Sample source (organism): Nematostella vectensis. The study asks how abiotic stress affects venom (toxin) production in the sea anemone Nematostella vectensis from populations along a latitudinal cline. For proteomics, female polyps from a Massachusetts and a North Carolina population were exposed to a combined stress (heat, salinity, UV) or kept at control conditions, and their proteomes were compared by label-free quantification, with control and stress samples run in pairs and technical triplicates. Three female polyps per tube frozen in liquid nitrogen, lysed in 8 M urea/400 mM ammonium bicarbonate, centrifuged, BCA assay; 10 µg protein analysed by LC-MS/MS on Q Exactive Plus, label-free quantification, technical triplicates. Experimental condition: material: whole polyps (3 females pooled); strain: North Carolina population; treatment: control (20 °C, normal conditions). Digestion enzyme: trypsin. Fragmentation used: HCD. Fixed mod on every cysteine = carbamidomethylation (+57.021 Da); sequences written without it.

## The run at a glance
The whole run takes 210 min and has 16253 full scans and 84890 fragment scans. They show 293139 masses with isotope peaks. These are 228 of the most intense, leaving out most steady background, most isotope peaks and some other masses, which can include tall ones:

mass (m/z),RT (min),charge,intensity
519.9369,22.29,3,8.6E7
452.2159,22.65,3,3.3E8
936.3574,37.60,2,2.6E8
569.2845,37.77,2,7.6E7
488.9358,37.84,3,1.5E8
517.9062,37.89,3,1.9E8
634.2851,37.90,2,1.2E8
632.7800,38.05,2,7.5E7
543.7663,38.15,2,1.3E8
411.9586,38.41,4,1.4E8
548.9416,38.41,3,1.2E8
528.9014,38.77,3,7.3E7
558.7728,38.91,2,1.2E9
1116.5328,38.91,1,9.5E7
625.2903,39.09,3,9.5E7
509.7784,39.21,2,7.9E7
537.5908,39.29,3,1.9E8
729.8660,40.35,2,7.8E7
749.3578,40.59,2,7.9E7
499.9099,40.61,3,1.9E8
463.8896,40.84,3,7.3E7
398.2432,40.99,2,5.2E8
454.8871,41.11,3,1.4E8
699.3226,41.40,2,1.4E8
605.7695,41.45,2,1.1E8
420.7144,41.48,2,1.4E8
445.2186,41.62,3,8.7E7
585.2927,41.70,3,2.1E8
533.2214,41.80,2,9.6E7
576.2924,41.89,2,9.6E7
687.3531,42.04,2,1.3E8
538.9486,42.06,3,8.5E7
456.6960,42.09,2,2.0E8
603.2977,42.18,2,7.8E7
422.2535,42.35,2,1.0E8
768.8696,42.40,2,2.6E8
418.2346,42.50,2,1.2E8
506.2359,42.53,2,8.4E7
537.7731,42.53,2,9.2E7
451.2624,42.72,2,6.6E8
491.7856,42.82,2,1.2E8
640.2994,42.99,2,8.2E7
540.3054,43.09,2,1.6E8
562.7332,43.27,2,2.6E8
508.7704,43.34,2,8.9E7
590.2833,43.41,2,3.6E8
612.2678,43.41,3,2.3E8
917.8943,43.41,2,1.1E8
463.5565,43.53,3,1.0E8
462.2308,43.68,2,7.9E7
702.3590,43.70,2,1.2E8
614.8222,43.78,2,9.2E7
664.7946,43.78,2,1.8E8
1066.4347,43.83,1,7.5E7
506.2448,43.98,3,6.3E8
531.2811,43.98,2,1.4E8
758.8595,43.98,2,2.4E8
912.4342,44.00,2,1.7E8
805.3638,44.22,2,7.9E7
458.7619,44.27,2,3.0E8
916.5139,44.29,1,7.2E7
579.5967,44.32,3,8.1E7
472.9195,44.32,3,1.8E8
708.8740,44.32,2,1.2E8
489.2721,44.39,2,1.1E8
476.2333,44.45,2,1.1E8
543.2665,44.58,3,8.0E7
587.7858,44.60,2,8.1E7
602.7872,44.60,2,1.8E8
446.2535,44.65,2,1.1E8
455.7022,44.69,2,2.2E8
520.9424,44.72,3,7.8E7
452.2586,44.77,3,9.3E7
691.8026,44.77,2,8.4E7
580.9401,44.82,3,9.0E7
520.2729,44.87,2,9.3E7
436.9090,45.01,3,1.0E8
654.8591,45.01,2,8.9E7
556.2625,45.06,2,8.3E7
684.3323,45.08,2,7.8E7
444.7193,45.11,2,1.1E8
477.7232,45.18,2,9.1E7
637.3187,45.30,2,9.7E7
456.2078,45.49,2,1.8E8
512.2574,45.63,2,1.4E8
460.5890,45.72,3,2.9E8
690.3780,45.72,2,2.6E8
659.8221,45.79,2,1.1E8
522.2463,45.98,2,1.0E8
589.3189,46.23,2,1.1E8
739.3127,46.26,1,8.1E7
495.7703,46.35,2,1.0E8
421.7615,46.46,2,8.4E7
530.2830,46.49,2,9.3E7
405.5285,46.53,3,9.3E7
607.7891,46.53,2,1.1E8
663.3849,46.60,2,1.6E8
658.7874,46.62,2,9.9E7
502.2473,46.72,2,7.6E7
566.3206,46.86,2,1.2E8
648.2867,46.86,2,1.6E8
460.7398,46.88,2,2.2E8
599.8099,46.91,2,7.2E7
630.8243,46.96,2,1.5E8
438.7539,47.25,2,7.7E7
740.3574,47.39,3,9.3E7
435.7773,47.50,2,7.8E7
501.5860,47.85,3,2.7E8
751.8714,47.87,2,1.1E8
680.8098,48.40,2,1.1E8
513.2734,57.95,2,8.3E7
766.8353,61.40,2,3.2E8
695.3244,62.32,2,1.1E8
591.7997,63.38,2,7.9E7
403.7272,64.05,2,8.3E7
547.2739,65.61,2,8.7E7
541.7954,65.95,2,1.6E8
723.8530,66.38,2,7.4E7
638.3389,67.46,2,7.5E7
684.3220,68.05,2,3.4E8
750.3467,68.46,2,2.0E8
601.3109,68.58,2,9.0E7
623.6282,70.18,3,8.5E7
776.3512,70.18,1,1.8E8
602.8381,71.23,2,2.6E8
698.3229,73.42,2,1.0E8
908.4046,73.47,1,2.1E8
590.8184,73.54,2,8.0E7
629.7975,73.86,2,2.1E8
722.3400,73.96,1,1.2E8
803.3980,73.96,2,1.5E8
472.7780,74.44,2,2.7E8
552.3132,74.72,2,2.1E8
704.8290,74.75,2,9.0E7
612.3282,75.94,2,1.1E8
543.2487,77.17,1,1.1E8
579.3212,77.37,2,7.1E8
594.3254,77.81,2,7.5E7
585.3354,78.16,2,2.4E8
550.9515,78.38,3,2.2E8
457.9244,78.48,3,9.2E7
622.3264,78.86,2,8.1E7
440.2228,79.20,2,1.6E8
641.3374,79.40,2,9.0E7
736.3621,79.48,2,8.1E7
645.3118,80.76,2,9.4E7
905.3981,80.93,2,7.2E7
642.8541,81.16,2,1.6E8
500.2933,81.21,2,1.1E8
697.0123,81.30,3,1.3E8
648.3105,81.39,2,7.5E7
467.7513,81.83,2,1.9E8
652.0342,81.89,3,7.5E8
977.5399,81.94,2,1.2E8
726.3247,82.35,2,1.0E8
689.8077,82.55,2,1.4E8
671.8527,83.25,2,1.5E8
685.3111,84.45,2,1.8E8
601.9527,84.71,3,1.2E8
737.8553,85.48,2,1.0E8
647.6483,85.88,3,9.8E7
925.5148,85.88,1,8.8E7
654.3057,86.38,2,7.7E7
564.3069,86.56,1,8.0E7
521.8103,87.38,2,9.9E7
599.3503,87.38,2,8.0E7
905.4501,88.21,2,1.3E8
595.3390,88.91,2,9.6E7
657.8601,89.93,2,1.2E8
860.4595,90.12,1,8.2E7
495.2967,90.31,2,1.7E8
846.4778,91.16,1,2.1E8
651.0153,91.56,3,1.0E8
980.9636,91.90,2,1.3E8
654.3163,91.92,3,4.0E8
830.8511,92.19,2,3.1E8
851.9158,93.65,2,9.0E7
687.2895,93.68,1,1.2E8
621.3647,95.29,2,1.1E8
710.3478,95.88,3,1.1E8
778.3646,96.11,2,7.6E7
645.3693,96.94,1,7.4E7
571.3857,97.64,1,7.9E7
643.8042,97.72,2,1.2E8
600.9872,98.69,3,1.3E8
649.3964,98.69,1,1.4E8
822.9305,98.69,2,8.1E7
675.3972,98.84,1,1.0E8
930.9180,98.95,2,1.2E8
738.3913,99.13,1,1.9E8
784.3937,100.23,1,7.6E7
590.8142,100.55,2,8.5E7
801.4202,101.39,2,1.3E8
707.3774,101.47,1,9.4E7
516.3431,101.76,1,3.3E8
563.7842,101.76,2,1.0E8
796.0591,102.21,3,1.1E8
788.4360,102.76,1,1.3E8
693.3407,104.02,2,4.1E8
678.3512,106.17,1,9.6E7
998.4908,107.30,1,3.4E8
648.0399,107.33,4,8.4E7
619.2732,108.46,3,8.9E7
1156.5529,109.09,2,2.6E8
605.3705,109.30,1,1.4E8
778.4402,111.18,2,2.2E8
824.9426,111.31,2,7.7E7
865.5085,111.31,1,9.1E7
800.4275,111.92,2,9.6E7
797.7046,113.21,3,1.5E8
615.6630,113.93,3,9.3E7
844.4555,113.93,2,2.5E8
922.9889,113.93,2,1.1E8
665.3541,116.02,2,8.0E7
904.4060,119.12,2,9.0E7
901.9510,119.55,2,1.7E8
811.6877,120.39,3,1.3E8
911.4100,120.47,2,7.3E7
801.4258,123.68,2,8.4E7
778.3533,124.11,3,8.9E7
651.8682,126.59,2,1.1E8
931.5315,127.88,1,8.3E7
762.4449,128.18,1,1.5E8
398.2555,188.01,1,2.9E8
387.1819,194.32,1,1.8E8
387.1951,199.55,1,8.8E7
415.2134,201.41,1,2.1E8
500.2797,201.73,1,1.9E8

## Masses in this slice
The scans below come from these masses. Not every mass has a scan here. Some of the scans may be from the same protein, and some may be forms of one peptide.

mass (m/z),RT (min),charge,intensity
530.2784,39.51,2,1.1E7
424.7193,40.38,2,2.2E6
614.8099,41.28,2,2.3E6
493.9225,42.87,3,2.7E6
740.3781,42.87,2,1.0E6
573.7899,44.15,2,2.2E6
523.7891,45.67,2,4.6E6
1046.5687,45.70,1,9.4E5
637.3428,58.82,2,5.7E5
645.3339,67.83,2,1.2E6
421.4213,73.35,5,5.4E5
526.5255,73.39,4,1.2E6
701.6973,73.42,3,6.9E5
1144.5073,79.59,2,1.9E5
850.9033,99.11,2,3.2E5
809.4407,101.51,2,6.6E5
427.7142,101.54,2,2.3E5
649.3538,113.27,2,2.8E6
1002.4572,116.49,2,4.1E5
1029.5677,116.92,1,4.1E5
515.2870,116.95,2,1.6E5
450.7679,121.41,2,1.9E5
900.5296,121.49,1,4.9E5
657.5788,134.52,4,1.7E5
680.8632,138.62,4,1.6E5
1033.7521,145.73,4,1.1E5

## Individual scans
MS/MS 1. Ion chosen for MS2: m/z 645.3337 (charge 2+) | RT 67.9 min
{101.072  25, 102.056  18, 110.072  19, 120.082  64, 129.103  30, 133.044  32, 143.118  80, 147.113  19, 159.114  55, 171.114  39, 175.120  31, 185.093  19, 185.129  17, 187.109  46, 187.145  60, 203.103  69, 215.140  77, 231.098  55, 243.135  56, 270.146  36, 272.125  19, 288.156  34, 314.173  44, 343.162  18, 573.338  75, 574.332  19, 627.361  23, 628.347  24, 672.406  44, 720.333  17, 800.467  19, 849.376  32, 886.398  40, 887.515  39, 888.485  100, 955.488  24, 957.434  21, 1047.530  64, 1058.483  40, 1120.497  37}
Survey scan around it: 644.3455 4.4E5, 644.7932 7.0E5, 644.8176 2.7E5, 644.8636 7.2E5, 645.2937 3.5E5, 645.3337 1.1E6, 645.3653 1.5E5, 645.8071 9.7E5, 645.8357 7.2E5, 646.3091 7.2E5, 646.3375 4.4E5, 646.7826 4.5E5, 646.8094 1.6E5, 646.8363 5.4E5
Call: IECSQVGEVLR
Estimated confidence: very high, 99%
Close rivals: -
Protein: EF-hand domain-containing protein (NEMVEDRAFT_v1g94546, A7RV39)
Peaks accounted for: 215.140: a2 | 573.338: y5 | 1047.530: y9 | 243.135: b2 | 672.406: y6 | 133.044: immonium C(cam) | 175.120: y1 | 101.072: immonium Q | 800.467: y7 | 102.056: immonium E

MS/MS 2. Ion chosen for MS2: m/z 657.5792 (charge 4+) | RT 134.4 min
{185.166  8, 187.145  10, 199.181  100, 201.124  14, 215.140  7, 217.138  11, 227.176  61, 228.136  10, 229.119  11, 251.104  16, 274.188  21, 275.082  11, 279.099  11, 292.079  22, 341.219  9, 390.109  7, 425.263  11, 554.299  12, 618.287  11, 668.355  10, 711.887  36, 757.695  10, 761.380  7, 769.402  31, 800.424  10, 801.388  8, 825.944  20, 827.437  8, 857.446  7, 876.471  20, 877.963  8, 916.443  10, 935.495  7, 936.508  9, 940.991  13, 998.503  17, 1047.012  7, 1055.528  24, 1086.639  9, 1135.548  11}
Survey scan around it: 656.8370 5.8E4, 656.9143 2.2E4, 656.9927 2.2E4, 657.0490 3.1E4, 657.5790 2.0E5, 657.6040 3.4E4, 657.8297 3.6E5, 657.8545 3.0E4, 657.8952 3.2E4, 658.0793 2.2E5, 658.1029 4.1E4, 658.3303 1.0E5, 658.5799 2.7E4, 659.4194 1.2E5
Call: LLMCNDETLDGIREWLNEHLR
Estimated confidence: very high, 99%
Close rivals: -
Protein: Phospholipid-transporting ATPase (NEMVEDRAFT_v1g10129, A7SJW8)
Peaks accounted for: 199.181: a2 | 227.176: b2 | 711.887: y11++ | 769.402: y12++ | 1055.528: y17++ | 292.079: internal MC | 876.471: y14++ | 825.944: y13++ | 998.503: y16++ | 201.124: internal LD-CO | 940.991: y15++ | 554.299: y4 | 229.119: internal LD | 1135.548: y18++ | 425.263: y3 | 275.082: internal CN | 228.136: internal LN | 668.355: y5 | 187.145: internal TL-CO | 390.109: internal CND | 215.140: internal TL | 1047.012: y17-NH3++

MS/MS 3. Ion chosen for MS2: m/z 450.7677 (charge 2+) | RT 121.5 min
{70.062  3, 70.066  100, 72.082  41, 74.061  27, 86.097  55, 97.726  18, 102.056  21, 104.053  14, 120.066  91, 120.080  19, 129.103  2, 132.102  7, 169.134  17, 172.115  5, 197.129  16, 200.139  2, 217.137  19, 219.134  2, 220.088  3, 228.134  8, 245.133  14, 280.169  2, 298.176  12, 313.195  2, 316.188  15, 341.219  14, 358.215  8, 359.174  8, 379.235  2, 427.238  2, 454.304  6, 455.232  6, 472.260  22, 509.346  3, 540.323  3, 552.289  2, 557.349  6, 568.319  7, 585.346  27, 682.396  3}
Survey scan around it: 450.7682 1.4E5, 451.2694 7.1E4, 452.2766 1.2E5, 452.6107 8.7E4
Call: MLLNLPVT
Estimated confidence: very high, 99%
Close rivals: -
Protein: Prohibitin (NEMVEDRAFT_v1g177481, A7RG85)
Peaks accounted for: 70.066: immonium P | 120.066: y1 | 86.097: immonium L/I | 72.082: immonium V | 585.346: b5 | 74.061: immonium T | 472.260: b4 | 102.056: y1-H2O | 217.137: a2 | 169.134: internal PV-CO | 197.129: internal PV | 316.188: y3 | 341.219: internal LLN | 104.053: immonium M | 245.133: b2 | 298.176: y3-H2O | 228.134: internal LN | 358.215: b3 | 568.319: b5-NH3 | 557.349: a5 | 454.304: internal LLNL | 455.232: b4-NH3 | 682.396: b6 | 219.134: y2 | 200.139: internal LN-CO

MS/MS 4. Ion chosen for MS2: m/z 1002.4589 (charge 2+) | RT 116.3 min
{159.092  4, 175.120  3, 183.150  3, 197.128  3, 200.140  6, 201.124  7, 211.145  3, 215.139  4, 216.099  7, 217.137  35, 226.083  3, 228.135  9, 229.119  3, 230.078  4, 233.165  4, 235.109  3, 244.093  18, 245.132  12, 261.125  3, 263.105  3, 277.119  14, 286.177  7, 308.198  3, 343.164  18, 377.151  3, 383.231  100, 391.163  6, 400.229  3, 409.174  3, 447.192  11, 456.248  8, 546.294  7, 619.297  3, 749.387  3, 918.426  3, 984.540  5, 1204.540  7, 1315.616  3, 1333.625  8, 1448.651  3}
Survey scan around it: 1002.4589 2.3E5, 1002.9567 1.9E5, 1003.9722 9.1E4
Call: MISDIDKDGSGTIDFNEF
Estimated confidence: high, 90%
Close rivals: -
Protein: EF-hand domain-containing protein (NEMVEDRAFT_v1g106028, A7S690)
Peaks accounted for: 217.137: a2 | 277.119: y2-H2O | 245.132: b2 | 447.192: b4 | 1333.625: b13 | 391.163: y3-H2O | 1315.616: b13-H2O | 918.426: b8 | 1448.651: b14 | 409.174: y3

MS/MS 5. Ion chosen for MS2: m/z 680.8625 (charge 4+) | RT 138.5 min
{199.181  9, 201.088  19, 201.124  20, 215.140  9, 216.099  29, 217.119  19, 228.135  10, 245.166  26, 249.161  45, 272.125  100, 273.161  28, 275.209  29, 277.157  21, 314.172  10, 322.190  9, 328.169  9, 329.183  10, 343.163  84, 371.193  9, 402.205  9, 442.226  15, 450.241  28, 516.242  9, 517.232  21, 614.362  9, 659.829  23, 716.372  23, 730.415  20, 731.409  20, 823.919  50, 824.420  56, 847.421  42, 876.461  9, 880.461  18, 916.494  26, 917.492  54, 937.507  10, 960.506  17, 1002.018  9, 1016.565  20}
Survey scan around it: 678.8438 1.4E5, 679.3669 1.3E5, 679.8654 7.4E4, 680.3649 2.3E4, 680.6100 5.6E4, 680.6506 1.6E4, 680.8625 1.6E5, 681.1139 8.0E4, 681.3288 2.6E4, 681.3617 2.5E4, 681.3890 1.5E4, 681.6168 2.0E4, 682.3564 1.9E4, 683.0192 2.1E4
Call: YLAEIQELISQLEAEEAKVDGDKK at M+1
Estimated confidence: high, 90%
Close rivals: -
Protein: Uncharacterized protein (NEMVEDRAFT_v1g217462, A7STY6)
Peaks accounted for: 272.125: internal VDG | 824.420: y15++ 13C | 823.919: y15++ | 249.161: a2 | 847.421: b7 | 275.209: y2 | 659.829: y12++ | 716.372: y13++ | 277.157: b2 | 880.461: y16++ | 960.506: b8 | 314.172: internal LAE | 329.183: internal ISQ | 371.193: internal EIQ

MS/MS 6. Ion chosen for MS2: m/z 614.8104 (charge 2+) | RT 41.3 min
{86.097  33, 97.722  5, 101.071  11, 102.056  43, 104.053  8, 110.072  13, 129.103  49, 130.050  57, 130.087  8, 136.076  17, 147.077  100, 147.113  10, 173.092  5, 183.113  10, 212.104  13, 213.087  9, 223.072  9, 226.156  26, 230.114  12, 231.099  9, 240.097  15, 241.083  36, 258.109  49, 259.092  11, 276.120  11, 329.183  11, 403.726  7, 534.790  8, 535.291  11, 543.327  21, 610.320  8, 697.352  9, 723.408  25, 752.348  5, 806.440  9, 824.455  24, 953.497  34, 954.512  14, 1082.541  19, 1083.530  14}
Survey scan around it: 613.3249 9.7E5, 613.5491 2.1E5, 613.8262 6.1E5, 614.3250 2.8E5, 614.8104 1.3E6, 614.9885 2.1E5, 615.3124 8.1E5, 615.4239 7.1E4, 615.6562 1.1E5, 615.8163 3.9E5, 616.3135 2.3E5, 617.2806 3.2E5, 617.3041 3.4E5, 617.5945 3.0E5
Call: TGPKPELTEEQ
Estimated confidence: very high, 99%
Close rivals: -
Protein: EF-hand domain-containing protein (NEMVEDRAFT_v1g106028, A7S690)
Peaks accounted for: 147.077: y1 | 130.050: y1-NH3 | 258.109: y2-H2O | 102.056: immonium E | 953.497: b9 | 86.097: immonium L/I | 226.156: internal PK | 723.408: b7 | 824.455: b8 | 1082.541: b10 | 259.092: y2-NH3 | 276.120: y2 | 101.071: immonium Q | 806.440: b8-H2O | 213.087: internal TE-H2O | 231.099: internal TE | 610.320: b6 | 403.726: b8-H2O++

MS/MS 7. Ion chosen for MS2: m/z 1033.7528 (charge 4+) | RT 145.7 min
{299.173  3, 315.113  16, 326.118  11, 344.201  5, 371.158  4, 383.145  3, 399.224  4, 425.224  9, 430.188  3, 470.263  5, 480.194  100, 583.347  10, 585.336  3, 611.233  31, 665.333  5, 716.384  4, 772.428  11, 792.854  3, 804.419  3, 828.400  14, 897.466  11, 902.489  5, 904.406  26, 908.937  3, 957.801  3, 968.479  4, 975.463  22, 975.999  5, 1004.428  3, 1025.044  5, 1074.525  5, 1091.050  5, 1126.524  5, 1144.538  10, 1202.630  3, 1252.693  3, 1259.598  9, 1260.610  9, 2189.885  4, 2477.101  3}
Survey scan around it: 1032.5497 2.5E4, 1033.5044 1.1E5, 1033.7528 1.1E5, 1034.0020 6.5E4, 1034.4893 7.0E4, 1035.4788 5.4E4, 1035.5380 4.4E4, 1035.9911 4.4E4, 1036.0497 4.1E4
Call: HLLASLGDKLSDEEVDN[Deamidated]LMVGFEDNQGQVFYEDFVR at M+2
Estimated confidence: low, 50%
Close rivals: HLLASLGDKLSDEEVDNLMVGFEDNQGQVFYEDFVR at M+3, very low, 10%
Protein: EF-hand domain-containing protein (NEMVEDRAFT_v1g94546, A7RV39), if the peptide is right
Peaks accounted for (best match): 975.463: y7 | 828.400: y6 | 1260.610: y10 13C | 1259.598: y10 | 1091.050: b20++ | 665.333: y5 | 1074.525: y8 | 975.999: b18++ | 804.419: b15++ | 957.801: b26+++

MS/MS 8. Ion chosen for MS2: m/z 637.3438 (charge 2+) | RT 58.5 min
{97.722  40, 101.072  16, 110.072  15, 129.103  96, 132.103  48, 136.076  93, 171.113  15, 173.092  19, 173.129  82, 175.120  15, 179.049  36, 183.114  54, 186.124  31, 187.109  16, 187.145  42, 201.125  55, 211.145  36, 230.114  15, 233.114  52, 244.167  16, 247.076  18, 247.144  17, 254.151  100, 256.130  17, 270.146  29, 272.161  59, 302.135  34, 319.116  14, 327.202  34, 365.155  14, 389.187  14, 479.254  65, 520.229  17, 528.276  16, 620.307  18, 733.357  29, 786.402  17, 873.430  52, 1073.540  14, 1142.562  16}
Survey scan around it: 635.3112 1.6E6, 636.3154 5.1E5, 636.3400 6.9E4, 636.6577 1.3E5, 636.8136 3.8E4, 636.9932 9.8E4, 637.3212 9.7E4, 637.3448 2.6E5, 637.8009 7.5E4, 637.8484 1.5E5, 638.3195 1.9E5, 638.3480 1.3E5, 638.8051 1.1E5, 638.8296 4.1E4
Call: LSSLSDQELGPK
Estimated confidence: moderate, 80%
Close rivals: -
Protein: Uncharacterized protein (NEMVEDRAFT_v1g217462, A7STY6), if the peptide is right
Peaks accounted for: 129.103: y1-H2O | 173.129: a2 | 201.125: b2 | 183.114: b2-H2O | 873.430: y8 | 270.146: b3-H2O | 786.402: y7 | 101.072: immonium Q | 528.276: y10-H2O++ | 1142.562: y11-H2O | 244.167: y2 | 1073.540: y10

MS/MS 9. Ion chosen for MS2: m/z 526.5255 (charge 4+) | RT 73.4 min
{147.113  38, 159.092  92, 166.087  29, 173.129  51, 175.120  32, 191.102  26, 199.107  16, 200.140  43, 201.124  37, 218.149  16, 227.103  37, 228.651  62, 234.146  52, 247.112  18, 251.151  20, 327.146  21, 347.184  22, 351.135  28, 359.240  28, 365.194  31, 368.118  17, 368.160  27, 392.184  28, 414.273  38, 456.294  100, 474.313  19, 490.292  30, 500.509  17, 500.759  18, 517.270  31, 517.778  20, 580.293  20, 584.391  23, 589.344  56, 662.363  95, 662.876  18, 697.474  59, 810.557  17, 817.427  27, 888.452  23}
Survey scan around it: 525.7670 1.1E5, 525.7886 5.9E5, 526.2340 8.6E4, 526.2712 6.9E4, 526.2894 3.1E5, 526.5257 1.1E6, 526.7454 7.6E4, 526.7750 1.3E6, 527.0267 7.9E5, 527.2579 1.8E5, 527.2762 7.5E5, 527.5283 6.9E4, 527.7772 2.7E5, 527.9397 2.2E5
Call: NIHPDDSFDDHIIKPALR
Estimated confidence: very high, 99%
Close rivals: -
Protein: Dynein light intermediate chain (NEMVEDRAFT_v1g40628, A7RRH9)
Peaks accounted for: 456.294: y4 | 228.651: y4++ | 697.474: y6 | 589.344: y10++ | 200.140: a2 | 175.120: y1 | 365.194: b3 | 359.240: y3 | 584.391: y5 | 347.184: b3-H2O | 580.293: y15+++ | 474.313: y8++ | 662.876: y11++ | 810.557: y7 | 368.118: internal DDH

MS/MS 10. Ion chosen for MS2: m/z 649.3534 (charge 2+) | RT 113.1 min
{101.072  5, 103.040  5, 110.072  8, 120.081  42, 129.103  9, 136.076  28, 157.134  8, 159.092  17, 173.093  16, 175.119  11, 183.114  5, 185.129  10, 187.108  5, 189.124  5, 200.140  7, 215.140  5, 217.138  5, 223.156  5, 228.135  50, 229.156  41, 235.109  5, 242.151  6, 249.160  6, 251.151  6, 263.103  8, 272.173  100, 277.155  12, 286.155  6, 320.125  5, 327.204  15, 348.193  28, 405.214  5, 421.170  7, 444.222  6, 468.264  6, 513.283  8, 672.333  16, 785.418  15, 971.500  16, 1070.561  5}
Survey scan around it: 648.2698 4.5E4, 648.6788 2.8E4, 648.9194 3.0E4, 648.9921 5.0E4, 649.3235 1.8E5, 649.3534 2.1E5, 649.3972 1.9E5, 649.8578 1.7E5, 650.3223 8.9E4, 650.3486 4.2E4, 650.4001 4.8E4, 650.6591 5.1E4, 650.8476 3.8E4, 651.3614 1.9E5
Call: LNVWILDGDPR
Estimated confidence: very high, 99%
Close rivals: -
Protein: Dynein light intermediate chain (NEMVEDRAFT_v1g40628, A7RRH9)
Peaks accounted for: 272.173: y2 | 228.135: b2 | 159.092: immonium W | 971.500: y8 | 672.333: y6 | 327.204: b3 | 785.418: y7 | 175.119: y1 | 513.283: b4 | 200.140: a2 | 286.155: internal VW | 444.222: y4 | 1070.561: y9

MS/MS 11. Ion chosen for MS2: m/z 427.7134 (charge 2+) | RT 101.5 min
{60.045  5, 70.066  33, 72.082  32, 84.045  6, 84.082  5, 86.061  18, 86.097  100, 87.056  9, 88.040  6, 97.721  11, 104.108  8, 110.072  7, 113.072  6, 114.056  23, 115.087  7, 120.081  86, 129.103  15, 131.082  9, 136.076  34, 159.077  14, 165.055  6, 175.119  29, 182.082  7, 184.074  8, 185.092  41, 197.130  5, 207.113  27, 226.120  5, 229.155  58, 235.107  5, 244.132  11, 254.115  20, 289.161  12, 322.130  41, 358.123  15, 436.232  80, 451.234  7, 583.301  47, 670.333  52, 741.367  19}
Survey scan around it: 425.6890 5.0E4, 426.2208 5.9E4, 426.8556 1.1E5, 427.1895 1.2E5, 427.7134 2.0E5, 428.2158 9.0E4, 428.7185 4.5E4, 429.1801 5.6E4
Call: [Acetyl]-AASFFNR
Estimated confidence: very high, 99%
Close rivals: -
Protein: Prohibitin (NEMVEDRAFT_v1g177481, A7RG85)
Peaks accounted for: 120.081: immonium F | 436.232: y3 | 670.333: y5 | 583.301: y4 | 185.092: b2 | 175.119: y1 | 207.113: internal SF-CO | 114.056: b1 | 254.115: b3-H2O | 741.367: y6 | 86.061: a1 | 159.077: internal AS | 289.161: y2 | 244.132: a3 | 87.056: immonium N | 131.082: internal AS-CO | 60.045: immonium S | 235.107: internal SF

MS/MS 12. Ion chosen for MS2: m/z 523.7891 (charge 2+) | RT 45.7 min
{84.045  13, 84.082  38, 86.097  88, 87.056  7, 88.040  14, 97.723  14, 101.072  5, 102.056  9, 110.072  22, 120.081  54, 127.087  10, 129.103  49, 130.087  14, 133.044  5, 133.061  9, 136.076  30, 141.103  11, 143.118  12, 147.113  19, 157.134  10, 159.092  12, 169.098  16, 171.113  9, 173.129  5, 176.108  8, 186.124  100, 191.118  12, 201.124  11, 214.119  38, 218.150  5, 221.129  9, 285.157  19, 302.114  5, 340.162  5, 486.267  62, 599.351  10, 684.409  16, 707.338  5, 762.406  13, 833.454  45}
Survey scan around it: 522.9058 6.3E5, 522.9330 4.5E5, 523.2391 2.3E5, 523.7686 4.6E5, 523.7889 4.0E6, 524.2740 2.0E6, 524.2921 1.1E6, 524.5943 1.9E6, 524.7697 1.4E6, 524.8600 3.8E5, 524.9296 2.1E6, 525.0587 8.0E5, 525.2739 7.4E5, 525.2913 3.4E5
Call: NVAYLPGGQK
Estimated confidence: very high, 99%
Close rivals: -
Protein: Prohibitin (NEMVEDRAFT_v1g177481, A7RG85)
Peaks accounted for: 186.124: a2 | 86.097: immonium L/I | 486.267: y5 | 129.103: y1-H2O | 833.454: y8 | 214.119: b2 | 84.082: immonium K-NH3 | 136.076: immonium Y | 285.157: b3 | 147.113: y1 | 130.087: y1-NH3 | 84.045: immonium Q-NH3 | 143.118: internal VA-CO | 599.351: y6 | 171.113: internal VA | 87.056: a1 | 101.072: immonium Q | 340.162: internal PGGQ

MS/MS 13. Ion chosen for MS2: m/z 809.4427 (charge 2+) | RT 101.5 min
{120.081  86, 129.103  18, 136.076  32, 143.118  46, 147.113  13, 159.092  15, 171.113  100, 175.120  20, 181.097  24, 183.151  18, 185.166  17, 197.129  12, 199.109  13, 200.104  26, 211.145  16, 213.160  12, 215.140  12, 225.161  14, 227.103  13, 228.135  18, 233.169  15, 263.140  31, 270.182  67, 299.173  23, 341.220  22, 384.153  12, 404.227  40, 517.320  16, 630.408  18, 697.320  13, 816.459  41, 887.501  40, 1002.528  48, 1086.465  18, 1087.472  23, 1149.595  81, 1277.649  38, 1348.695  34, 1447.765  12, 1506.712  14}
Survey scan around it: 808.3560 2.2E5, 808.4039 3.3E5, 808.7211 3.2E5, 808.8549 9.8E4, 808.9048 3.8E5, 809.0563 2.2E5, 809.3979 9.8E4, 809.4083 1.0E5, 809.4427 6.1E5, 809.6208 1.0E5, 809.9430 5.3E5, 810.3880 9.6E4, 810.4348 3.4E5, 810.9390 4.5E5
Call: AVVAQFDAGELITQR
Estimated confidence: very high, 99%
Close rivals: -
Protein: Prohibitin (NEMVEDRAFT_v1g177481, A7RG85)
Peaks accounted for: 171.113: b2 | 120.081: immonium F | 1149.595: y10 | 270.182: b3 | 1002.528: y9 | 143.118: a2 | 816.459: y7 | 887.501: y8 | 404.227: y3 | 1277.649: y11 | 1348.695: y12 | 200.104: internal AQ | 299.173: internal VAQ | 341.220: b4 | 175.120: y1 | 197.129: internal IT-H2O | 1447.765: y13 | 215.140: internal IT

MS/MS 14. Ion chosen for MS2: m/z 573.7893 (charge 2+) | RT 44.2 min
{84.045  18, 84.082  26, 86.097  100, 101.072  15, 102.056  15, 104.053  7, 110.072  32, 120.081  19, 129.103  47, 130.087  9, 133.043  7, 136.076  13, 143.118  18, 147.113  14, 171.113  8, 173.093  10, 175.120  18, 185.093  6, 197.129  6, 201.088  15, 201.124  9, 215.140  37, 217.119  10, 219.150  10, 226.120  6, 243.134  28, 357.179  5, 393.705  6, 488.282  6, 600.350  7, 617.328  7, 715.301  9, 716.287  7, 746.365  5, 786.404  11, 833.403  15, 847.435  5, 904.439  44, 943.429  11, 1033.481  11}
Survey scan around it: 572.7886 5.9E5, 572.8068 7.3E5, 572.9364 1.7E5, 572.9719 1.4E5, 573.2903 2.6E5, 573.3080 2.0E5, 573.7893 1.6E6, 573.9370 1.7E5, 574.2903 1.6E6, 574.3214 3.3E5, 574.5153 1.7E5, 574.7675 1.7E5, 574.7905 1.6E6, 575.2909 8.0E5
Call: IEASEEIAER
Estimated confidence: very high, 99%
Close rivals: -
Protein: Prohibitin (NEMVEDRAFT_v1g177481, A7RG85)
Peaks accounted for: 86.097: immonium L/I | 904.439: y8 | 215.140: a2 | 243.134: b2 | 84.045: immonium E-H2O | 175.120: y1 | 102.056: immonium E | 201.088: internal EA | 833.403: y7 | 1033.481: y9 | 173.093: internal EA-CO | 617.328: y5 | 488.282: y4 | 746.365: y6

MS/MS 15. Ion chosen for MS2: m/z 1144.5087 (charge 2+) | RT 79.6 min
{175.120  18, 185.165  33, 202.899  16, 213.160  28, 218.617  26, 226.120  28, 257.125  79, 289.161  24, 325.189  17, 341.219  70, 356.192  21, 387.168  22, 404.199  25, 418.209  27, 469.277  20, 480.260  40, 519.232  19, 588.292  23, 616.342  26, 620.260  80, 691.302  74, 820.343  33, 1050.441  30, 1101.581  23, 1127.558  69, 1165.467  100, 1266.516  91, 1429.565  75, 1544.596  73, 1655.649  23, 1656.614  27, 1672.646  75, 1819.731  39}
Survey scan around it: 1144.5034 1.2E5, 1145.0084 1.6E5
Call: IVQQFQDYTDTEEASDENR
Estimated confidence: very high, 99%
Close rivals: -
Protein: Dynein light intermediate chain (NEMVEDRAFT_v1g40628, A7RRH9)
Peaks accounted for: 1165.467: y10 | 1266.516: y11 | 620.260: y5 | 257.125: internal QQ | 1429.565: y12 | 1672.646: y14 | 691.302: y6 | 1544.596: y13 | 341.219: b3 | 1819.731: y15 | 820.343: y7 | 185.165: a2 | 1050.441: y9 | 213.160: b2 | 418.209: y3 | 616.342: b5 | 289.161: y2 | 1655.649: y14-NH3 | 356.192: internal VQQ | 469.277: b4 | 175.120: y1

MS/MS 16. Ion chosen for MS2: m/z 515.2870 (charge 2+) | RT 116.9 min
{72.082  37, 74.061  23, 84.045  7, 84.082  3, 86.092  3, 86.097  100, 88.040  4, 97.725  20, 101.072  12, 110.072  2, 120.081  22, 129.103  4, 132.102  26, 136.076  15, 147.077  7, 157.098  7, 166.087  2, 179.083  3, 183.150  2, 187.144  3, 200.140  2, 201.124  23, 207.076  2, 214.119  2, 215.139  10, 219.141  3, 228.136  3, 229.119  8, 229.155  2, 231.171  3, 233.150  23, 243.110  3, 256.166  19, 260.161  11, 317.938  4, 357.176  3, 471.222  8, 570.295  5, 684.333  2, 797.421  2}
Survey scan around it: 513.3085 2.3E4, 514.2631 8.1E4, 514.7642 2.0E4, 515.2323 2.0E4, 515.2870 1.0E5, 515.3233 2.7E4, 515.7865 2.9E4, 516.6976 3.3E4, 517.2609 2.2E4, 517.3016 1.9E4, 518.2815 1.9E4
Call: DLQNVNITL
Estimated confidence: very high, 99%
Close rivals: -
Protein: Prohibitin (NEMVEDRAFT_v1g177481, A7RG85)
Peaks accounted for: 86.097: immonium L/I | 72.082: immonium V | 132.102: y1 | 201.124: a2 | 233.150: y2 | 74.061: immonium T | 101.072: immonium Q | 215.139: y2-H2O | 471.222: b4 | 229.119: b2 | 84.045: immonium Q-NH3 | 570.295: b5 | 88.040: a1 | 243.110: internal QN | 357.176: b3 | 228.136: internal NI | 797.421: b7 | 214.119: internal NV | 684.333: b6 | 200.140: internal NI-CO

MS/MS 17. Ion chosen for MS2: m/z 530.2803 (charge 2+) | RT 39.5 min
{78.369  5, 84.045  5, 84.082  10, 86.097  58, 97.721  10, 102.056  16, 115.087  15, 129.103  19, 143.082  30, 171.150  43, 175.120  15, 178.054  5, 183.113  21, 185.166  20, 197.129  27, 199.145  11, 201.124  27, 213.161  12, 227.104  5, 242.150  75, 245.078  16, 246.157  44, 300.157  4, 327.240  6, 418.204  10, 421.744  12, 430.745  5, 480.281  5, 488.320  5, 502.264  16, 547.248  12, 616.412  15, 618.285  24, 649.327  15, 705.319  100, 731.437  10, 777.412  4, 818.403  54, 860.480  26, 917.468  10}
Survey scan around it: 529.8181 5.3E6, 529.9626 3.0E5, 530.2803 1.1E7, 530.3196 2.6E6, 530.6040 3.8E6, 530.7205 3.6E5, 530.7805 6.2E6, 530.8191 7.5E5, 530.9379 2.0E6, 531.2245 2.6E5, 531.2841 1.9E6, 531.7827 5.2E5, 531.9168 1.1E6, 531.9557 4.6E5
Call: AAVISAEGDAR
Estimated confidence: very high, 99%
Close rivals: -
Protein: Prohibitin (NEMVEDRAFT_v1g177481, A7RG85)
Peaks accounted for: 705.319: y7 | 242.150: b3 | 86.097: immonium L/I | 818.403: y8 | 246.157: y2 | 143.082: b2 | 201.124: internal IS | 618.285: y6 | 183.113: internal IS-H2O | 185.166: internal VI-CO | 102.056: immonium E | 115.087: a2 | 175.120: y1 | 547.248: y5 | 213.161: internal VI | 418.204: y4 | 917.468: y9 | 84.045: immonium E-H2O

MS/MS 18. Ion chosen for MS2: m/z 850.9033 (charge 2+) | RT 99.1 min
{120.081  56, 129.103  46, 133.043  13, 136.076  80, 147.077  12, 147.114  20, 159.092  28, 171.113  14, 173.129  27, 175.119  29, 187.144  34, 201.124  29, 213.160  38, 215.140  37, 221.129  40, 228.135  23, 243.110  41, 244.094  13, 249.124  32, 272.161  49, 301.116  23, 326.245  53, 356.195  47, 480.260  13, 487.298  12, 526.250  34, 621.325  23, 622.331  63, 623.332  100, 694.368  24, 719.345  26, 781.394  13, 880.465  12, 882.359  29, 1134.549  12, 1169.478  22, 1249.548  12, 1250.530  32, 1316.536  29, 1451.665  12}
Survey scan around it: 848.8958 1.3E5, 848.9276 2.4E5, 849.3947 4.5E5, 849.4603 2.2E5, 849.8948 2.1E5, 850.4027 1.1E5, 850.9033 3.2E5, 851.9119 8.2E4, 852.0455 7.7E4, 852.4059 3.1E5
Call: VANSNGDYVFTEWAK
Estimated confidence: moderate, 70%
Close rivals: -
Protein: Uncharacterized protein (NEMVEDRAFT_v1g244962, A7SFR7), if the peptide is right
Peaks accounted for: 136.076: immonium Y | 120.081: immonium F | 129.103: y1-H2O | 201.124: y2-NH3 | 159.092: immonium W | 147.114: y1 | 171.113: b2 | 781.394: y6 | 880.465: y7

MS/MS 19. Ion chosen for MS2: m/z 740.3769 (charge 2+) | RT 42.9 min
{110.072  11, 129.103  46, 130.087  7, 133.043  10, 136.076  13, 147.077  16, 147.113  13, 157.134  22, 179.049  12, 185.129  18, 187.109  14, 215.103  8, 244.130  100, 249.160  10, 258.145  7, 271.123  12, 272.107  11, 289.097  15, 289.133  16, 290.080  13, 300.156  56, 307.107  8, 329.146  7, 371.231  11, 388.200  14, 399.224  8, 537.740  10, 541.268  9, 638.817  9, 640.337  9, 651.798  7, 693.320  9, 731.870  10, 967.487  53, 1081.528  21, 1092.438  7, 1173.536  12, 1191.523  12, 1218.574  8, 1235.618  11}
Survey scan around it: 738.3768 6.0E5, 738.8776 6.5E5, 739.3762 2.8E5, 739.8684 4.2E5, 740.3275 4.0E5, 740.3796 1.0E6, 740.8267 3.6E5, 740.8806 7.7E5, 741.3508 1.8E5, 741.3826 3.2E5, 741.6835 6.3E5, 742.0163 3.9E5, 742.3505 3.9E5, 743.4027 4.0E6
Call: ALDVNPTEHEVQK
Estimated confidence: high, 90%
Close rivals: -
Protein: EF-hand domain-containing protein (NEMVEDRAFT_v1g94546, A7RV39)
Peaks accounted for: 300.156: b3 | 967.487: y8 | 129.103: y1-H2O | 157.134: a2 | 1081.528: y9 | 185.129: b2 | 147.113: y1 | 110.072: immonium H | 371.231: a4 | 731.870: precursor-NH3++ | 693.320: internal PTEHEV | 640.337: y5 | 541.268: y9++ | 399.224: b4 | 130.087: y1-NH3 | 329.146: internal DVN | 258.145: y2-NH3

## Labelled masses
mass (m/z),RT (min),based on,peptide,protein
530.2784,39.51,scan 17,AAVISAEGDAR,Prohibitin (A7RG85)
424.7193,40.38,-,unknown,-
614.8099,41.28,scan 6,TGPKPELTEEQ,EF-hand domain-containing protein (A7S690)
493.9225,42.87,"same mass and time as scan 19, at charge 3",ALDVNPTEHEVQK,EF-hand domain-containing protein (A7RV39)
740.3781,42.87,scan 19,ALDVNPTEHEVQK,EF-hand domain-containing protein (A7RV39)
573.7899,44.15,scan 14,IEASEEIAER,Prohibitin (A7RG85)
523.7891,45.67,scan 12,NVAYLPGGQK,Prohibitin (A7RG85)
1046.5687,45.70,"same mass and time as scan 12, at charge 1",NVAYLPGGQK,Prohibitin (A7RG85)
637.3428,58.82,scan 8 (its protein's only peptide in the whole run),LSSLSDQELGPK (uncertain),"Uncharacterized protein (A7STY6), if the peptide is right (rests on one peptide)"
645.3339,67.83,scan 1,IECSQVGEVLR,EF-hand domain-containing protein (A7RV39)
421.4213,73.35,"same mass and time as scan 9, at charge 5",NIHPDDSFDDHIIKPALR,Dynein light intermediate chain (A7RRH9)
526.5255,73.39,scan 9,NIHPDDSFDDHIIKPALR,Dynein light intermediate chain (A7RRH9)
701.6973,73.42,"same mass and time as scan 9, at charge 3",NIHPDDSFDDHIIKPALR,Dynein light intermediate chain (A7RRH9)
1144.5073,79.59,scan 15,IVQQFQDYTDTEEASDENR,Dynein light intermediate chain (A7RRH9)
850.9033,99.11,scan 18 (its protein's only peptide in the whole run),VANSNGDYVFTEWAK (uncertain),"Uncharacterized protein (A7SFR7), if the peptide is right (rests on one peptide)"
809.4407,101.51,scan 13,AVVAQFDAGELITQR,Prohibitin (A7RG85)
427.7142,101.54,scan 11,[Acetyl]-AASFFNR,Prohibitin (A7RG85)
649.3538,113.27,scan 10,LNVWILDGDPR,Dynein light intermediate chain (A7RRH9)
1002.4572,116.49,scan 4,MISDIDKDGSGTIDFNEF,EF-hand domain-containing protein (A7S690)
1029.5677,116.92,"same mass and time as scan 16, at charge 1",DLQNVNITL,Prohibitin (A7RG85)
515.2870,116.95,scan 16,DLQNVNITL,Prohibitin (A7RG85)
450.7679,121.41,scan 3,MLLNLPVT,Prohibitin (A7RG85)
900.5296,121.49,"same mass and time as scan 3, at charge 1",MLLNLPVT,Prohibitin (A7RG85)
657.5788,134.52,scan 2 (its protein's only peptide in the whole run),LLMCNDETLDGIREWLNEHLR,Phospholipid-transporting ATPase (A7SJW8) (rests on one peptide)
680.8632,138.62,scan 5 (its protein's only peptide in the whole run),YLAEIQELISQLEAEEAKVDGDKK at M+1,Uncharacterized protein (A7STY6) (rests on one peptide)
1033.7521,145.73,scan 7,HLLASLGDKLSDEEVDN[Deamidated]LMVGFEDNQGQVFYEDFVR at M+2 (only a guess),"EF-hand domain-containing protein (A7RV39), if the peptide is right"

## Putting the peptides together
- Scans 1 and 19: 2 peptides of EF-hand domain-containing protein (NEMVEDRAFT_v1g94546, A7RV39). These scans cover residues 25-48 of its 151 residues. Scan 7 may belong here too.
- Scans 3, 11, 12, 13, 14, 16 and 17: 7 peptides of Prohibitin (NEMVEDRAFT_v1g177481, A7RG85). These scans cover residues 2-8, 84-92, 129-143, 209-219, 241-250 and 256-273 of its 274 residues.
- Scans 4 and 6: 2 peptides of EF-hand domain-containing protein (NEMVEDRAFT_v1g106028, A7S690). These scans cover residues 9-19 and 62-79 of its 162 residues.
- Scans 9, 10 and 15: 3 peptides of Dynein light intermediate chain (NEMVEDRAFT_v1g40628, A7RRH9). These scans cover residues 69-79, 142-160 and 290-307 of its 422 residues.